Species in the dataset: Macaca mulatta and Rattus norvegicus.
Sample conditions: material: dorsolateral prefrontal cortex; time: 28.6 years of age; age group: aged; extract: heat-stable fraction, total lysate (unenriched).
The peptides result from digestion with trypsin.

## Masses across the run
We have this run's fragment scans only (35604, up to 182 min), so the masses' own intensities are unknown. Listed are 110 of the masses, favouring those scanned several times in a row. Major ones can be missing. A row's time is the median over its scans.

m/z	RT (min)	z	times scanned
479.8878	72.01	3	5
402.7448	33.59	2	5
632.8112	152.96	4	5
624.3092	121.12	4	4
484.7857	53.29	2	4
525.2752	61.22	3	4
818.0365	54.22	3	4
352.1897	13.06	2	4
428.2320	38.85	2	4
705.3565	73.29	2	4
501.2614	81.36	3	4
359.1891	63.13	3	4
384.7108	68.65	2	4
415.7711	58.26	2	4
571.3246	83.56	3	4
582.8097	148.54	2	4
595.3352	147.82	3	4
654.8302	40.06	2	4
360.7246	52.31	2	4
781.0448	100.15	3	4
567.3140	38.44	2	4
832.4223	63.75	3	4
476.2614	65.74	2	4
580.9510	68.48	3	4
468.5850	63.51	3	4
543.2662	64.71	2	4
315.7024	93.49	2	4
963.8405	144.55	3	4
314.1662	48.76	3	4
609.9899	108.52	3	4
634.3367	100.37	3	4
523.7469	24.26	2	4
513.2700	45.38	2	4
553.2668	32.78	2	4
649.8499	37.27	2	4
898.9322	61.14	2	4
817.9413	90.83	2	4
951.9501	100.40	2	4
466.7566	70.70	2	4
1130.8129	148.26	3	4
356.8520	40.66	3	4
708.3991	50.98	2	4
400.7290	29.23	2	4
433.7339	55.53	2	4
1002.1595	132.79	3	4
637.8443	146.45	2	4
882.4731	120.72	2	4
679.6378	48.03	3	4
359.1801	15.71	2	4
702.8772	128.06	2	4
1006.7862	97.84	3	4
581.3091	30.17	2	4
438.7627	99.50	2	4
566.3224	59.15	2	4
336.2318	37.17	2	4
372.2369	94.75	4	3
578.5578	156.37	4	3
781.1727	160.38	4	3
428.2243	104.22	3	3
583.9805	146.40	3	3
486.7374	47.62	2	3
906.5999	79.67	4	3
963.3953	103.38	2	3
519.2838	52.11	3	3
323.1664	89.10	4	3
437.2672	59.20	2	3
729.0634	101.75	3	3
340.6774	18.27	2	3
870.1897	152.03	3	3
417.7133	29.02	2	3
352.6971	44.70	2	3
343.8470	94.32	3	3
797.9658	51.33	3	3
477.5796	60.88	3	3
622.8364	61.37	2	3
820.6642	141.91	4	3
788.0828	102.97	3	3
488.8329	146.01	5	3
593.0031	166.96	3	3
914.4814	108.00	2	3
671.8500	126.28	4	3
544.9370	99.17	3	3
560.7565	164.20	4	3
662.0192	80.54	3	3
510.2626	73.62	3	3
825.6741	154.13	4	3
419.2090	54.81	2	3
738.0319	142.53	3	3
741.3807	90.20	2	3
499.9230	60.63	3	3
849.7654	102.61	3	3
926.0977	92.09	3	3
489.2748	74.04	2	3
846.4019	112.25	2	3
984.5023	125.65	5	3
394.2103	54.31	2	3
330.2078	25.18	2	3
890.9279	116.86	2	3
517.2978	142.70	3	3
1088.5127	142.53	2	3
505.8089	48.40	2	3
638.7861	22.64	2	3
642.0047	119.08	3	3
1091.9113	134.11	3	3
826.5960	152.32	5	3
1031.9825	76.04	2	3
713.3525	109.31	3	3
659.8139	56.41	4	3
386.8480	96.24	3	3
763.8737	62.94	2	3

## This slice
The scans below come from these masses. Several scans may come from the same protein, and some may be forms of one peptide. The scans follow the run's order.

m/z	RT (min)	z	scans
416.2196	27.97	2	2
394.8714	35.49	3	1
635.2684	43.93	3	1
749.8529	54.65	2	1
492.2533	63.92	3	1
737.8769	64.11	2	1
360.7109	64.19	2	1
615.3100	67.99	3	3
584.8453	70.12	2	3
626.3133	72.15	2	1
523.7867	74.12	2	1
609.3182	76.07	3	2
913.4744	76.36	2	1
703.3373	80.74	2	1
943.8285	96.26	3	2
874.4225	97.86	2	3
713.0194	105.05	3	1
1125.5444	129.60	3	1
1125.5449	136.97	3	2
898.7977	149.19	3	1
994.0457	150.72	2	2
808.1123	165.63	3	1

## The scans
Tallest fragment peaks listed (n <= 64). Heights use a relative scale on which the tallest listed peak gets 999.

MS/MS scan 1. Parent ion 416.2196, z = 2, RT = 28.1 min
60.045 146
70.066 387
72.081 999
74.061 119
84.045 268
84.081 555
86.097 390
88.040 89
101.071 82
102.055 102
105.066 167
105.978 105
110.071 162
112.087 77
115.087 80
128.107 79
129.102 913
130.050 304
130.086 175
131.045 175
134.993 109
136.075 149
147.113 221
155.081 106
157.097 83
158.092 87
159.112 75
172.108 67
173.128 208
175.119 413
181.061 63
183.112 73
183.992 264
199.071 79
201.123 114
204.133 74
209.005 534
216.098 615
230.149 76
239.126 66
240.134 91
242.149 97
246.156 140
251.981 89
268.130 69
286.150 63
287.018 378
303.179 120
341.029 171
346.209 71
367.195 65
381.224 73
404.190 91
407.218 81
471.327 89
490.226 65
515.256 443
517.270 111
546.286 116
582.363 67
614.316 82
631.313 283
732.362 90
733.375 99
Putative peptide: VTNINDR, high
Assignments:
Imm-V: 72.08
Imm-T: 74.06
Imm-L/I: 86.10
Imm-D: 88.04
Imm-R-NH3: 112.09
y1-NH3: 158.09
a2: 173.13
y1: 175.12
b2-H2O: 183.11
b2: 201.12
y3: 404.19
parent-H2O^2: 407.22
y4: 517.27
y5: 631.31
y6: 732.36

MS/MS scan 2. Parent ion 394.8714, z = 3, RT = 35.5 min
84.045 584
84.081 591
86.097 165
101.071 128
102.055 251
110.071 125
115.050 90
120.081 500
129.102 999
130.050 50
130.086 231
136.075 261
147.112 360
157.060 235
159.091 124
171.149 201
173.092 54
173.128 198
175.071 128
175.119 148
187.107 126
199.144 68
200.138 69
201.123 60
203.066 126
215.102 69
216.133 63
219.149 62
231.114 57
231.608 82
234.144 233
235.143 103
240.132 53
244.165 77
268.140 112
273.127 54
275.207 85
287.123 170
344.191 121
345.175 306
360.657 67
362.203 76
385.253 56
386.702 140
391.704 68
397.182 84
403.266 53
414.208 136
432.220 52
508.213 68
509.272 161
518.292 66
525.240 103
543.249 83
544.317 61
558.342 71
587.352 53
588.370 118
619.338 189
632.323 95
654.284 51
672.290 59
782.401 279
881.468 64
Putative peptide: SDVVYTDQKK, high
Assignments:
Imm-Q-NH3: 84.05
Imm-K-NH3: 84.08
Imm-Q: 101.07
y1-H2O: 129.10
y1-NH3: 130.09
Imm-Y: 136.08
y1: 147.11
a2: 175.07
b2: 203.07
y2: 275.21
y3-H2O: 385.25
y6^2: 391.70
y3: 403.27
y4: 518.29
y5: 619.34
y6: 782.40
y7: 881.47
Likely also present: EREQEFQSK (3+), giving y2 234.14, y3 362.20, y4 509.27, b4 543.25, b5 672.29

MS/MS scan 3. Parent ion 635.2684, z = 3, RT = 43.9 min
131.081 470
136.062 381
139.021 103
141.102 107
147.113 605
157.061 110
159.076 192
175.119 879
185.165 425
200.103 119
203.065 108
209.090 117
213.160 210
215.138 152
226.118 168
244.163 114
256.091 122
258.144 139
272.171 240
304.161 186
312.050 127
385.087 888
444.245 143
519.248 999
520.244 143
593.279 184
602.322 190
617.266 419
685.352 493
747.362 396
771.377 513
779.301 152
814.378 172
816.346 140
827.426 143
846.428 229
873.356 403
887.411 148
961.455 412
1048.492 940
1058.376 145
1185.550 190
Putative peptide: ASDDSNEHSDVIDSQER, high
Assignments:
a2: 131.08
b2: 159.08
y1: 175.12
VI-CO internal: 185.17
SD internal: 203.07
VI internal: 213.16
b3-H2O: 256.09
y2: 304.16
y4: 519.25
y10^2: 593.28
y6: 747.36
y7: 846.43
y15^2: 873.36
y8: 961.46
y9: 1048.49
b10: 1058.38
y10: 1185.55

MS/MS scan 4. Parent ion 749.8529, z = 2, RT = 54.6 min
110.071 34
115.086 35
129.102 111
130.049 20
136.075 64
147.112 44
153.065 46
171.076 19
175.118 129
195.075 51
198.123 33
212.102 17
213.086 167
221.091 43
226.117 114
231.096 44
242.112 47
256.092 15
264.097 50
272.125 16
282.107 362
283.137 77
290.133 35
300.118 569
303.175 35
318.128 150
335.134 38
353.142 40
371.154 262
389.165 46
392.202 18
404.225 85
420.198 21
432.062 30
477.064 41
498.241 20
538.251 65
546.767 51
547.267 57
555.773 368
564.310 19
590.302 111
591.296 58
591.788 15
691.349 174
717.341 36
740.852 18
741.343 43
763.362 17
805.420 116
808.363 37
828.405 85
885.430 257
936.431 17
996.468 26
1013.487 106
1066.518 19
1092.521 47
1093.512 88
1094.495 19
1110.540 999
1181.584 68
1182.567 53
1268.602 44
Putative peptide: [Acetyl]-STSAPQGHTWTQR, high
Assignments:
Imm-H: 110.07
b1: 130.05
y1: 175.12
PQ-CO internal: 198.12
b2-H2O: 213.09
PQ internal: 226.12
b2: 231.10
PQG internal: 283.14
a3: 290.13
b3-H2O: 300.12
y2: 303.18
b3: 318.13
b4-H2O: 371.15
b4: 389.17
y3: 404.23
PQGH internal: 420.20
y8-H2O^2: 498.24
y9-H2O^2: 546.77
y9-H2O^2 isotope: 547.27
y9^2: 555.77
y4: 590.30
y10^2: 591.30
y5: 691.35
parent-H2O^2: 740.85
parent-NH3^2: 741.34
y6: 828.41
y7: 885.43
y8-NH3: 996.47
y8: 1013.49
y9-H2O: 1092.52
y9-NH3: 1093.51
y9: 1110.54
y10: 1181.58
y11: 1268.60

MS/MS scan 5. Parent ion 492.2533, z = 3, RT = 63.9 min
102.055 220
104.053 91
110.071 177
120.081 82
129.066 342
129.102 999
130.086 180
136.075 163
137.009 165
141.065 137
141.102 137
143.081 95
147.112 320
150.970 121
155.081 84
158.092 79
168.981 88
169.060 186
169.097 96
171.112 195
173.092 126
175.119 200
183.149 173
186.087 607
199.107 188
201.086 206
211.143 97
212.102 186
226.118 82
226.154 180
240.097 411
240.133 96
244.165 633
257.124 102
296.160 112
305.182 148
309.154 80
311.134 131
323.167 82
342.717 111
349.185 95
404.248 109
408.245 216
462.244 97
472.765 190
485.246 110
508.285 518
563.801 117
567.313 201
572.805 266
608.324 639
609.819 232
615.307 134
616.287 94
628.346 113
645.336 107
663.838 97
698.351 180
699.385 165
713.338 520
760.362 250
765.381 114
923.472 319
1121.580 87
Putative peptide: ANAPPTPLPMHSNK, high
Assignments:
Imm-M: 104.05
Imm-H: 110.07
y1-H2O: 129.10
y1-NH3: 130.09
y1: 147.11
a2: 158.09
b2-NH3: 169.06
b2: 186.09
b3-NH3: 240.10
b3: 257.12
PPT internal: 296.16
y8^2: 462.24
y4: 485.25
y11^2: 609.82
y5: 616.29
y12^2: 645.34
y6: 713.34
y8: 923.47
y10: 1121.58

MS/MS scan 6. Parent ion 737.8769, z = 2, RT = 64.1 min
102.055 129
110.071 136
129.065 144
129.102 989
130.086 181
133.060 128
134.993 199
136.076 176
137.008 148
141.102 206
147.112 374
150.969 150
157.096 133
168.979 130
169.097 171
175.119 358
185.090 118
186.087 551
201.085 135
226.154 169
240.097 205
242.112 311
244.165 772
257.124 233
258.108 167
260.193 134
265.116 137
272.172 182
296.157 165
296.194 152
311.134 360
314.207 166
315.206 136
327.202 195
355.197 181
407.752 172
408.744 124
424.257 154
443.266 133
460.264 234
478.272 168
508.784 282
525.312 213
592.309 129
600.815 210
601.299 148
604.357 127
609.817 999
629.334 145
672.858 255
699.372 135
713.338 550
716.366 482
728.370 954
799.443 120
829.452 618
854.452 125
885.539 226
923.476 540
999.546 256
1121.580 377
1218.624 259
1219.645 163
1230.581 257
The same neutral mass as scan 5, at another charge and at about the same time. Shared peaks include scan 5's b2, b3, y1, y6, y8, y10 and y11^2.
Putative peptide: ANAPPTPLPMHSNK, fairly high
Assignments:
Imm-H: 110.07
y1-H2O: 129.10
y1-NH3: 130.09
y1: 147.11
b2: 186.09
b3-NH3: 240.10
b3: 257.12
y11-H2O^2: 600.82
y11-NH3^2: 601.30
y11^2: 609.82
y6: 713.34
y8: 923.48
y10: 1121.58
y11: 1218.62

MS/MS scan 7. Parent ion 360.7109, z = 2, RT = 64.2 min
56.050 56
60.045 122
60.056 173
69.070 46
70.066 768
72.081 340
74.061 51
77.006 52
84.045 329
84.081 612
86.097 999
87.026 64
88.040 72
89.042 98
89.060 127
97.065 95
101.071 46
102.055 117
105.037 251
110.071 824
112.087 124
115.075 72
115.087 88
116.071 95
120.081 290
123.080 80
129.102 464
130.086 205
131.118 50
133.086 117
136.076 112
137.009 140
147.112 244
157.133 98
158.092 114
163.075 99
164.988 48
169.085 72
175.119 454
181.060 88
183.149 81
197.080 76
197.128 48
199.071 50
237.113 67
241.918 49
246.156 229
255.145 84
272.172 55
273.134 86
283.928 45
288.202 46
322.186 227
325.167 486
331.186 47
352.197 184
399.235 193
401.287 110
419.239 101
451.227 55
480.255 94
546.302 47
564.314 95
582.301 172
Putative peptide: KGGGVFR, medium
Assignments:
Imm-V: 72.08
Imm-K-NH3: 84.08
Imm-R-NH3: 112.09
Imm-F: 120.08
y1-NH3: 158.09
y1: 175.12
y2: 322.19
parent-NH3^2: 352.20
b5: 399.24
b6: 546.30

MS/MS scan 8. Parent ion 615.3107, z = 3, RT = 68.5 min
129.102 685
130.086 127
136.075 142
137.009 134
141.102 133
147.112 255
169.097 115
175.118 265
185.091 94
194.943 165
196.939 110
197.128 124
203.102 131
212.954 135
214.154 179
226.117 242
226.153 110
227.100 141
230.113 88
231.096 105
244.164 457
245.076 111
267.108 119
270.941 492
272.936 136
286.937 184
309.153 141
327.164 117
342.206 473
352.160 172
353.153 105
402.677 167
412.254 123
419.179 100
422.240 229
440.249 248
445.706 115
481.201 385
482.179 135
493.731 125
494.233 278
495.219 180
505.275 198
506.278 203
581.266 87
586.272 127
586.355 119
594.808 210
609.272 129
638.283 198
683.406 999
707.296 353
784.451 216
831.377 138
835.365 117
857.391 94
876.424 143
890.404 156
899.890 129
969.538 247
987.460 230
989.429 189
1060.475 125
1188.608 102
Putative peptide: none found

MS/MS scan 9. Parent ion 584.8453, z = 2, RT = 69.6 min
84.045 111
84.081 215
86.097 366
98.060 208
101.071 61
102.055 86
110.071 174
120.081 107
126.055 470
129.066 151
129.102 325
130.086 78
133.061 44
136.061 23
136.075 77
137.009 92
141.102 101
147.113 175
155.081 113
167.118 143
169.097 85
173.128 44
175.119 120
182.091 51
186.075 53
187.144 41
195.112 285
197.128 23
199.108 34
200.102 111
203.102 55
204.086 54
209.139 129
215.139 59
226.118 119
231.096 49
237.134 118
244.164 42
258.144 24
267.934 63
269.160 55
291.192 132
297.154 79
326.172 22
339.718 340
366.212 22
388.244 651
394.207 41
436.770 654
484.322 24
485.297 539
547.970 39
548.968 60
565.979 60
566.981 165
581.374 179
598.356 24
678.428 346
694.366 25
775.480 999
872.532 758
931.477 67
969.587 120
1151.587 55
Putative peptide: GAAPPPPPPVIR, high
Assignments:
Imm-L/I: 86.10
a2: 101.07
b2: 129.07
AP-CO internal: 141.10
PP-CO internal: 167.12
AP internal: 169.10
y1: 175.12
b3-H2O: 182.09
PP internal: 195.11
PV internal: 197.13
b3: 200.10
a4: 269.16
b4: 297.15
y6^2: 339.72
a5: 366.21
y7^2: 388.24
b5: 394.21
y8^2: 436.77
y4: 484.32
y9^2: 485.30
y5: 581.37
y6: 678.43
y7: 775.48
y8: 872.53
y9: 969.59

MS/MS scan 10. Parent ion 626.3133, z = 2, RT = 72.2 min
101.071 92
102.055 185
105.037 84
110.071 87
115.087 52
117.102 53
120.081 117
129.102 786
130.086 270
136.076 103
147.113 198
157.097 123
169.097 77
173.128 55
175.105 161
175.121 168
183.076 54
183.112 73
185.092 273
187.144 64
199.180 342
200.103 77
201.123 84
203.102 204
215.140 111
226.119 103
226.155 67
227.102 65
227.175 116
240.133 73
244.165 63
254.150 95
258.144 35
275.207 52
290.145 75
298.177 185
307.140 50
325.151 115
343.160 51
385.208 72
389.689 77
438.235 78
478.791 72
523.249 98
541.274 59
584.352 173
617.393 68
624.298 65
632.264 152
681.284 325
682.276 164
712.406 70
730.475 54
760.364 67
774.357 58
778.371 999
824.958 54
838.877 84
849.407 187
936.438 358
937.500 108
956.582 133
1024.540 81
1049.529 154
Putative peptide: TTLSAPGTGFGDK, high
Assignments:
Imm-F: 120.08
y1-H2O: 129.10
y1-NH3: 130.09
y1: 147.11
a2: 175.11
b2-H2O: 185.09
b2: 203.10
APG internal: 226.12
b3-H2O: 298.18
b4-H2O: 385.21
y8^2: 389.69
y5: 523.25
y6: 624.30
y8-H2O: 760.36
y8: 778.37
y9: 849.41
y10: 936.44
y11: 1049.53

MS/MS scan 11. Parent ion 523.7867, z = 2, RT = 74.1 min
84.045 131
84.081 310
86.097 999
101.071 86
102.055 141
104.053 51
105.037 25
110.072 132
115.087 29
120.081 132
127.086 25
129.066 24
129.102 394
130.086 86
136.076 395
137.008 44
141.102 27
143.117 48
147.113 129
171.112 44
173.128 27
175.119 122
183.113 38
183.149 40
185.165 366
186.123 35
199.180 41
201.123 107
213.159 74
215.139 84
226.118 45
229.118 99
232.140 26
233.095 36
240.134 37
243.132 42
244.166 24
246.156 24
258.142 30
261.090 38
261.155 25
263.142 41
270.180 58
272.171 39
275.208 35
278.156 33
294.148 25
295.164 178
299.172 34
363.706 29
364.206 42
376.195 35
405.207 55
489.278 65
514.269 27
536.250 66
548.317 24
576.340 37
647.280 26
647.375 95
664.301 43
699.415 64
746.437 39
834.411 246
Putative peptide: VIGLQMGSNK, high
Assignments:
Imm-Q-NH3: 84.05
Imm-K-NH3: 84.08
Imm-L/I: 86.10
Imm-Q: 101.07
Imm-M: 104.05
y1-H2O: 129.10
y1-NH3: 130.09
y1: 147.11
a2: 185.17
b2: 213.16
y2: 261.16
b3: 270.18
GLQ internal: 299.17
y4: 405.21
y5: 536.25
y6-NH3: 647.28
y6: 664.30
y8: 834.41

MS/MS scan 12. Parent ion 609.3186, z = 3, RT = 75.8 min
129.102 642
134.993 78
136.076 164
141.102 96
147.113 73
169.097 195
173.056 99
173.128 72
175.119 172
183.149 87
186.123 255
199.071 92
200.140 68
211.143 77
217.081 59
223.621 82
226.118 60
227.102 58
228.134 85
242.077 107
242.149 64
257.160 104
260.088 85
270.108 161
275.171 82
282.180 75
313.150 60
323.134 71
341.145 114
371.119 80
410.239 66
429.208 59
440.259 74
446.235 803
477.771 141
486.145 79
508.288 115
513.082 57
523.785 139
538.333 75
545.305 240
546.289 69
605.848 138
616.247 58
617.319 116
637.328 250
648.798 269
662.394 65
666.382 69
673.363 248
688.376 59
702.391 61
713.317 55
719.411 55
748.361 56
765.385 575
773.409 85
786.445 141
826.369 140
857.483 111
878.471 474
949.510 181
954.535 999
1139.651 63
Putative peptide: DGSENLAGKPALQVPSSR, high
Assignments:
b2: 173.06
y1: 175.12
y4^2: 223.62
b3-H2O: 242.08
LAG internal: 242.15
AGK internal: 257.16
b3: 260.09
PAL internal: 282.18
b4-H2O: 371.12
PALQ internal: 410.24
y4-NH3: 429.21
y4: 446.24
y9^2: 477.77
b5-NH3: 486.15
y5: 545.31
y12^2: 605.85
y13^2: 662.39
y6: 673.36
y14^2: 719.41
y7: 786.45
y8: 857.48
y9: 954.54
y11: 1139.65

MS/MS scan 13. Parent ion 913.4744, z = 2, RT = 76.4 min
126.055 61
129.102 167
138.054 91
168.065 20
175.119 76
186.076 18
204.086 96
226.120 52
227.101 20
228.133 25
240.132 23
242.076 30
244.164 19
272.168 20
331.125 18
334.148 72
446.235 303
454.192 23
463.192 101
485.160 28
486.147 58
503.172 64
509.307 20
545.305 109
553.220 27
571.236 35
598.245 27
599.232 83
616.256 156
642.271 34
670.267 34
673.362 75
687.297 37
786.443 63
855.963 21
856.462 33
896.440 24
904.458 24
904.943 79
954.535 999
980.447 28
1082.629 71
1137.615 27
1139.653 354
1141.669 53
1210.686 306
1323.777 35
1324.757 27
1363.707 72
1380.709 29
Same neutral mass as scan 12, in a different charge state. Shared peaks include that scan's y1, y4, y5, y6, y7, y9 and y11.
Putative peptide: DGSENLAGKPALQVPSSR, high
Assignments:
y1: 175.12
NL internal: 228.13
b3-H2O: 242.08
SEN internal: 331.13
y4: 446.24
b5-H2O: 485.16
b5-NH3: 486.15
b5: 503.17
PALQV internal: 509.31
y5: 545.31
b6-H2O: 598.25
b6-NH3: 599.23
b6: 616.26
b7-NH3: 670.27
y6: 673.36
b7: 687.30
y7: 786.44
y17^2: 855.96
y17^2 isotope: 856.46
y9: 954.54
y10: 1082.63
y11: 1139.65
y12: 1210.69
y13: 1323.78
b14: 1380.71

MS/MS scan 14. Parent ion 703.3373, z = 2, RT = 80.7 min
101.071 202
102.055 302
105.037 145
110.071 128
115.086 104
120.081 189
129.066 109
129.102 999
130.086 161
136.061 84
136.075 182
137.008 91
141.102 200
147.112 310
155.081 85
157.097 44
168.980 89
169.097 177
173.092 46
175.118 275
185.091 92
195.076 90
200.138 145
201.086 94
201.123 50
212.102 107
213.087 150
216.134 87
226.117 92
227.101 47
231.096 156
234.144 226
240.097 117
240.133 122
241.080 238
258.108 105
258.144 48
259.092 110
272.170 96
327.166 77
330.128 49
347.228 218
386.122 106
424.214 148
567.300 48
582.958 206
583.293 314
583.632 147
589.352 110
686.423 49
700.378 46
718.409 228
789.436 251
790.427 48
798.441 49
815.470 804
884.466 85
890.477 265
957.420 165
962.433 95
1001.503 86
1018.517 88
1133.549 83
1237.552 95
Putative peptide: EEEQTAEEILSK, high
Assignments:
Imm-Q: 101.07
a1: 102.06
y1-H2O: 129.10
y1-NH3: 130.09
y1: 147.11
y2-H2O: 216.13
a2: 231.10
y2: 234.14
b2-H2O: 241.08
b2: 259.09
AEE internal: 330.13
y3: 347.23
y5: 589.35
y6-H2O: 700.38
y7: 789.44
y8: 890.48
y9-NH3: 1001.50

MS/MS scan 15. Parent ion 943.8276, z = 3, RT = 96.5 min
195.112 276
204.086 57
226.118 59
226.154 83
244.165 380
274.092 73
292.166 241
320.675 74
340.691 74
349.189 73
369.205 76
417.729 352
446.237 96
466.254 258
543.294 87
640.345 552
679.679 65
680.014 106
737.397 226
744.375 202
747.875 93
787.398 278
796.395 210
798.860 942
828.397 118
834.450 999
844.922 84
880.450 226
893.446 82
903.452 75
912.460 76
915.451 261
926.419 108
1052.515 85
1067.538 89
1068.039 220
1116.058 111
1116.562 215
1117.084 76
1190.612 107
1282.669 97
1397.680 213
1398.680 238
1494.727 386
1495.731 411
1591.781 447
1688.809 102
Putative peptide: PIPPPPPPPPGPPPPPTFHQANTEQPK, fairly high
Assignments:
y2-H2O: 226.15
y2: 244.17
PPP internal: 292.17
PPPG internal: 349.19
PPPPG internal: 446.24
PPPPPG internal: 543.29
y13^2: 747.88
y7: 787.40
y14^2: 796.40
y15^2: 844.92
y16^2: 893.45
y8: 915.45
y9: 1052.52
y20^2: 1067.54
y20^2 isotope: 1068.04
y21^2: 1116.06
y21^2 isotope: 1116.56
y12: 1397.68
y12 isotope: 1398.68
y13: 1494.73
y13 isotope: 1495.73
y14: 1591.78

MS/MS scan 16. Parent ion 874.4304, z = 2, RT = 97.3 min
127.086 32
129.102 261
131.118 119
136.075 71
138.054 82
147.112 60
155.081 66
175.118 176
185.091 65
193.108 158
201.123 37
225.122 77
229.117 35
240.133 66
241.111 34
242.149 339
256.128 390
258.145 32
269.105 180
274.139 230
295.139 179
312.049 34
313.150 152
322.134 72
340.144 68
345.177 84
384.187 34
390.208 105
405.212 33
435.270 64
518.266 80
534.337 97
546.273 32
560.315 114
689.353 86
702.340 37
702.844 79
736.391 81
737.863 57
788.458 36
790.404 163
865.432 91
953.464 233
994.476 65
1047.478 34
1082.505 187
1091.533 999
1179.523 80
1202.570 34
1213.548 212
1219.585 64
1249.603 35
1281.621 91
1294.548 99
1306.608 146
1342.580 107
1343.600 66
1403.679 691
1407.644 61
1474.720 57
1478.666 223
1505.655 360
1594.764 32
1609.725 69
Putative peptide: SSVAPSQPEESDVFLR, high
Assignments:
y1: 175.12
PS internal: 185.09
SVA-H2O internal: 240.13
b3-H2O: 256.13
SVA internal: 258.15
b3: 274.14
PSQ-H2O internal: 295.14
PSQ internal: 313.15
b4: 345.18
APSQ internal: 384.19
y3: 435.27
y4: 534.34
y9^2: 546.27
y12^2: 702.34
y6: 736.39
y13^2: 737.86
y7: 865.43
y8: 994.48
y9: 1091.53
y10-NH3: 1202.57
y10: 1219.59
y11: 1306.61
y12: 1403.68
y13: 1474.72

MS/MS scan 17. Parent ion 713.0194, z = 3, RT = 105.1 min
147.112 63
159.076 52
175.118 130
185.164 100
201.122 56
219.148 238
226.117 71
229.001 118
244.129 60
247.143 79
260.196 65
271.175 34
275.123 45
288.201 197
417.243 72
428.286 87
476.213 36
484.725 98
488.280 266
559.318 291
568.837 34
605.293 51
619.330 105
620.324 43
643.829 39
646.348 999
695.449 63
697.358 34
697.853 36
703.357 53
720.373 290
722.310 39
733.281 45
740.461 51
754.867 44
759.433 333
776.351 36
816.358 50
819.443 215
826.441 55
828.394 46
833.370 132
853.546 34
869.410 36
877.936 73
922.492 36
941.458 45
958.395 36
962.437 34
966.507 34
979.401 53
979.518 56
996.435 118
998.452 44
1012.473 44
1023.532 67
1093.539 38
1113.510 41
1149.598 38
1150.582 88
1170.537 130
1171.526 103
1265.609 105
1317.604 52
Putative peptide: not identified

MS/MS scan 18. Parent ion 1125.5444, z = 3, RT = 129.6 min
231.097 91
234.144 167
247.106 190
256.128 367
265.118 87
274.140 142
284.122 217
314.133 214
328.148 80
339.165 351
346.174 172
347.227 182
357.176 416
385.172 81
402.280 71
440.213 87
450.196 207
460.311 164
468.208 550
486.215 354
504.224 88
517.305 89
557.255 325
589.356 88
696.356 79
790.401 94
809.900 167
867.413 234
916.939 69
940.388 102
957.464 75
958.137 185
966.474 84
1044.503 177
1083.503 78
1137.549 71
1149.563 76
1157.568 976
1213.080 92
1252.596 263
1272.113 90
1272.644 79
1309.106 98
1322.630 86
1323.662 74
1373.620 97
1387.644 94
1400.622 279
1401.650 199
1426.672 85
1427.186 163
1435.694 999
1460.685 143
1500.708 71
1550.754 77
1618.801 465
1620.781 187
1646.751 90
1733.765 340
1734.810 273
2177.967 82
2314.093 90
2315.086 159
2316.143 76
Putative peptide: ATTTEPETTQPEGVVVN[Deamidated]GREEEQTAEEILSK as its M+1 isotope, fairly high
Assignments:
TE internal: 231.10
y2: 234.14
b3-H2O: 256.13
b3: 274.14
PEG internal: 284.12
TEP internal: 328.15
y3: 347.23
b4-H2O: 357.18
y4: 460.31
b5-H2O: 486.22
b5: 504.22
PETTQ internal: 557.26
y5: 589.36
y14^2: 809.90
y15^2: 867.41
y16^2: 916.94
y17-H2O^2: 957.46
y17^2: 966.47
y21^2: 1157.57
y22-NH3^2: 1213.08
y23^2: 1272.11
y24^2: 1322.63
y12-H2O: 1387.64
y26-H2O^2: 1426.67
y26-NH3^2: 1427.19
y26^2: 1435.69
y28^2: 1550.75
y14: 1618.80

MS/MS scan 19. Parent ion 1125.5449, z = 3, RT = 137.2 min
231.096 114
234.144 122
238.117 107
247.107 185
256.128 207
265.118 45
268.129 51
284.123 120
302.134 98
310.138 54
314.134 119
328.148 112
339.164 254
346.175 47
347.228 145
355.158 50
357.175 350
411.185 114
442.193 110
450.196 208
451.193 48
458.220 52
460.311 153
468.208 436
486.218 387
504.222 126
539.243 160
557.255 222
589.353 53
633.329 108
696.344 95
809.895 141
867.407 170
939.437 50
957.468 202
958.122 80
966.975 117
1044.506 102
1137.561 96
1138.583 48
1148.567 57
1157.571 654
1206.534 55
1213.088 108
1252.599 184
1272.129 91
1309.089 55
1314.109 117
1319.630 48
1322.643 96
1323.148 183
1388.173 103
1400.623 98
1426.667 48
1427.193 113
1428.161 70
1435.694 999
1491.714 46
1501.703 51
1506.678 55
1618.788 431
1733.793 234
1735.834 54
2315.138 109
Putative peptide: ATTTEPETTQPEGVVVN[Deamidated]GREEEQTAEEILSK as its M+1 isotope, fairly high
Assignments:
TE internal: 231.10
y2: 234.14
b3-H2O: 256.13
PEG internal: 284.12
TAE internal: 302.13
TEP-H2O internal: 310.14
TEP internal: 328.15
y3: 347.23
QPE internal: 355.16
b4-H2O: 357.18
y4: 460.31
b5-H2O: 486.22
b5: 504.22
PETTQ internal: 557.26
y5: 589.35
y14^2: 809.90
y15^2: 867.41
y17-H2O^2: 957.47
y21-H2O^2: 1148.57
y21^2: 1157.57
y22-NH3^2: 1213.09
y23^2: 1272.13
y24^2: 1322.64
y24^2 isotope: 1323.15
y26-NH3^2: 1427.19
y26^2: 1435.69
y27-NH3^2: 1491.71
y14: 1618.79
y15: 1733.79

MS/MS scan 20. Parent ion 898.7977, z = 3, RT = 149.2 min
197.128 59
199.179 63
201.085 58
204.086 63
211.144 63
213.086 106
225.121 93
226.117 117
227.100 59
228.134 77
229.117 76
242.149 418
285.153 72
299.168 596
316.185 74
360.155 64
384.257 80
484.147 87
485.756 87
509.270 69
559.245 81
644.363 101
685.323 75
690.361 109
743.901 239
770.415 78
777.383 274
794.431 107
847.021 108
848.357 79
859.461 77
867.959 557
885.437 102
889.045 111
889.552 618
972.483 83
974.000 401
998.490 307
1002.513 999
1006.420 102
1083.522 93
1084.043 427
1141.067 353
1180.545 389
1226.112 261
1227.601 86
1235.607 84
Putative peptide: LQGINYGPDFTPSFANLGRPALSTR as its M+2 isotope, fairly high
Assignments:
PD internal: 213.09
b2-NH3: 225.12
IN internal: 228.13
b2: 242.15
GIN internal: 285.15
b3: 299.17
PDF internal: 360.16
b5-NH3: 509.27
y6: 644.36
y14^2: 743.90
y15^2: 794.43
y16-NH3^2: 859.46
y16^2: 867.96
y18^2: 974.00
y19^2: 1002.51
y20^2: 1084.04
y21^2: 1141.07
y23^2: 1226.11

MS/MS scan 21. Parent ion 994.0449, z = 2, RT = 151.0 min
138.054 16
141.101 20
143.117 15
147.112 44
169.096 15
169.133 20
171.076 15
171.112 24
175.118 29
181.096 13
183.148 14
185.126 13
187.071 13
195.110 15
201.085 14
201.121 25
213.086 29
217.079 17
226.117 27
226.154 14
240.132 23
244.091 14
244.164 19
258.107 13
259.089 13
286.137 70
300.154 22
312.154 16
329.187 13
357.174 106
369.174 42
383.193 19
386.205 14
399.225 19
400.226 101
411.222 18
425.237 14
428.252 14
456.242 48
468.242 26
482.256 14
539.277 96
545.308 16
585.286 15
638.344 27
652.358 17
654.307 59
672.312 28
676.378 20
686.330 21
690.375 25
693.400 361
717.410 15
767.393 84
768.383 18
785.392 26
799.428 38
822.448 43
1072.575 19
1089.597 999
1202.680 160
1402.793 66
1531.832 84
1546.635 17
Putative peptide: ADVAVESLIPGLEPPVPQR, high
Assignments:
VA-CO internal: 143.12
VA internal: 171.11
y1: 175.12
b2: 187.07
PP internal: 195.11
SL internal: 201.12
ES internal: 217.08
PQ internal: 226.12
b3: 286.14
AVE internal: 300.15
b4: 357.17
y3: 400.23
b5: 456.24
y10^2: 545.31
b6: 585.29
b7-H2O: 654.31
b7: 672.31
y6-NH3: 676.38
y6: 693.40
b8-H2O: 767.39
b8: 785.39
y7: 822.45
y10-NH3: 1072.58
y10: 1089.60
y11: 1202.68
y13: 1402.79
y14: 1531.83

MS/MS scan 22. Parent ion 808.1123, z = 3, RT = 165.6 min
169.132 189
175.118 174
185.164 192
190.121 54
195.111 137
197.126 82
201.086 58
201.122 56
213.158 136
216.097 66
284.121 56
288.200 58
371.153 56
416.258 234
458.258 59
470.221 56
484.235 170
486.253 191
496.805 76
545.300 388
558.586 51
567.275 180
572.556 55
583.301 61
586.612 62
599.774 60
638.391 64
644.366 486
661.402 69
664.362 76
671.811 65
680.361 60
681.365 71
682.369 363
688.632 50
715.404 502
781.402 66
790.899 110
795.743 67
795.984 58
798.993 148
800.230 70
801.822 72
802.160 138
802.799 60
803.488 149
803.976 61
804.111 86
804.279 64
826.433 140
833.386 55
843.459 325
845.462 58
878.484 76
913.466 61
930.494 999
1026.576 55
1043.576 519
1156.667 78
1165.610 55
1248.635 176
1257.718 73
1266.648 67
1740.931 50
Putative peptide: VLGSEPVPVSAETLLSQAVEQLR, high
Assignments:
PV-CO internal: 169.13
y1: 175.12
a2: 185.16
PV internal: 197.13
AE internal: 201.09
LS internal: 201.12
b2: 213.16
SQ internal: 216.10
y2: 288.20
GSEP internal: 371.15
y3: 416.26
a5: 458.26
PVSAE internal: 484.24
b5: 486.25
y4: 545.30
b6: 583.30
y5: 644.37
b7-H2O: 664.36
b7: 682.37
y6: 715.40
y7-NH3: 826.43
y7: 843.46
b9: 878.48
y8-NH3: 913.47
y8: 930.49
y9: 1043.58
y10: 1156.67
b12: 1165.61
b13-H2O: 1248.64
y11: 1257.72
b13: 1266.65
y16: 1740.93

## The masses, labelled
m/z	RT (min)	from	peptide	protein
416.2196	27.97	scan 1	VTNINDR	WIPF2
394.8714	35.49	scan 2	SDVVYTDQKK	ORM1
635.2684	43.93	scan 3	ASDDSNEHSDVIDSQER	SPP1
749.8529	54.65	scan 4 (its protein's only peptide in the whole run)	[Acetyl]-STSAPQGHTWTQR	COA4 (rests on one peptide)
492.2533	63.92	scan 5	ANAPPTPLPMHSNK	WIPF2
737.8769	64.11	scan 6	ANAPPTPLPMHSNK	WIPF2
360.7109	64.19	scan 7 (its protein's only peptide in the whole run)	KGGGVFR (uncertain)	B3gntl1, if the peptide is right (rests on one peptide)
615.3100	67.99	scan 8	not assigned	-
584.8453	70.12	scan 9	GAAPPPPPPVIR	WIPF2
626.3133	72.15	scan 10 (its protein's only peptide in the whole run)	TTLSAPGTGFGDK	NUP153 (rests on one peptide)
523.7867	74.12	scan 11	VIGLQMGSNK	Transgelin (A0A8J8Y7B5)
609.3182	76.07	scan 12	DGSENLAGKPALQVPSSR	WIPF2
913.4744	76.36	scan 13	DGSENLAGKPALQVPSSR	WIPF2
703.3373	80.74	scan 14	EEEQTAEEILSK	ADD2
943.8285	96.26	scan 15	PIPPPPPPPPGPPPPPTFHQANTEQPK	WIPF2
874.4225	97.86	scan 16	SSVAPSQPEESDVFLR	AAK1
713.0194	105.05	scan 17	not assigned	-
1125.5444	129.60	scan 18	ATTTEPETTQPEGVVVN[Deamidated]GREEEQTAEEILSK as its M+1 isotope	ADD2
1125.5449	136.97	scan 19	ATTTEPETTQPEGVVVN[Deamidated]GREEEQTAEEILSK as its M+1 isotope	ADD2
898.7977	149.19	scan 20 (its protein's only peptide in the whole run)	LQGINYGPDFTPSFANLGRPALSTR as its M+2 isotope	EIF4G1 (rests on one peptide)
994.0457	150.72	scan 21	ADVAVESLIPGLEPPVPQR	AAK1
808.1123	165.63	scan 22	VLGSEPVPVSAETLLSQAVEQLR	Pleckstrin-like proteiny domain-containing family O member 2 (G7MXT8)

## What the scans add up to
- Scans 1, 5, 6, 9, 12, 13 and 15: 5 peptides of WAS/WASL-interacting protein family member 2 (WIPF2, G7NI88). These scans cover residues 2-28, 53-59, 102-119, 186-199 and 322-333 of its 440 residues.
- Scans 14, 18 and 19: 2 peptides of Adducin 2 (ADD2, F7CGX1). These scans cover residues 634-664 of its 726 residues.
- Scans 16 and 21: 2 peptides of non-specific serine/threonine protein kinase (AAK1, A0A1D5Q520). These scans cover residues 792-810 and 995-1010 of its 1198 residues.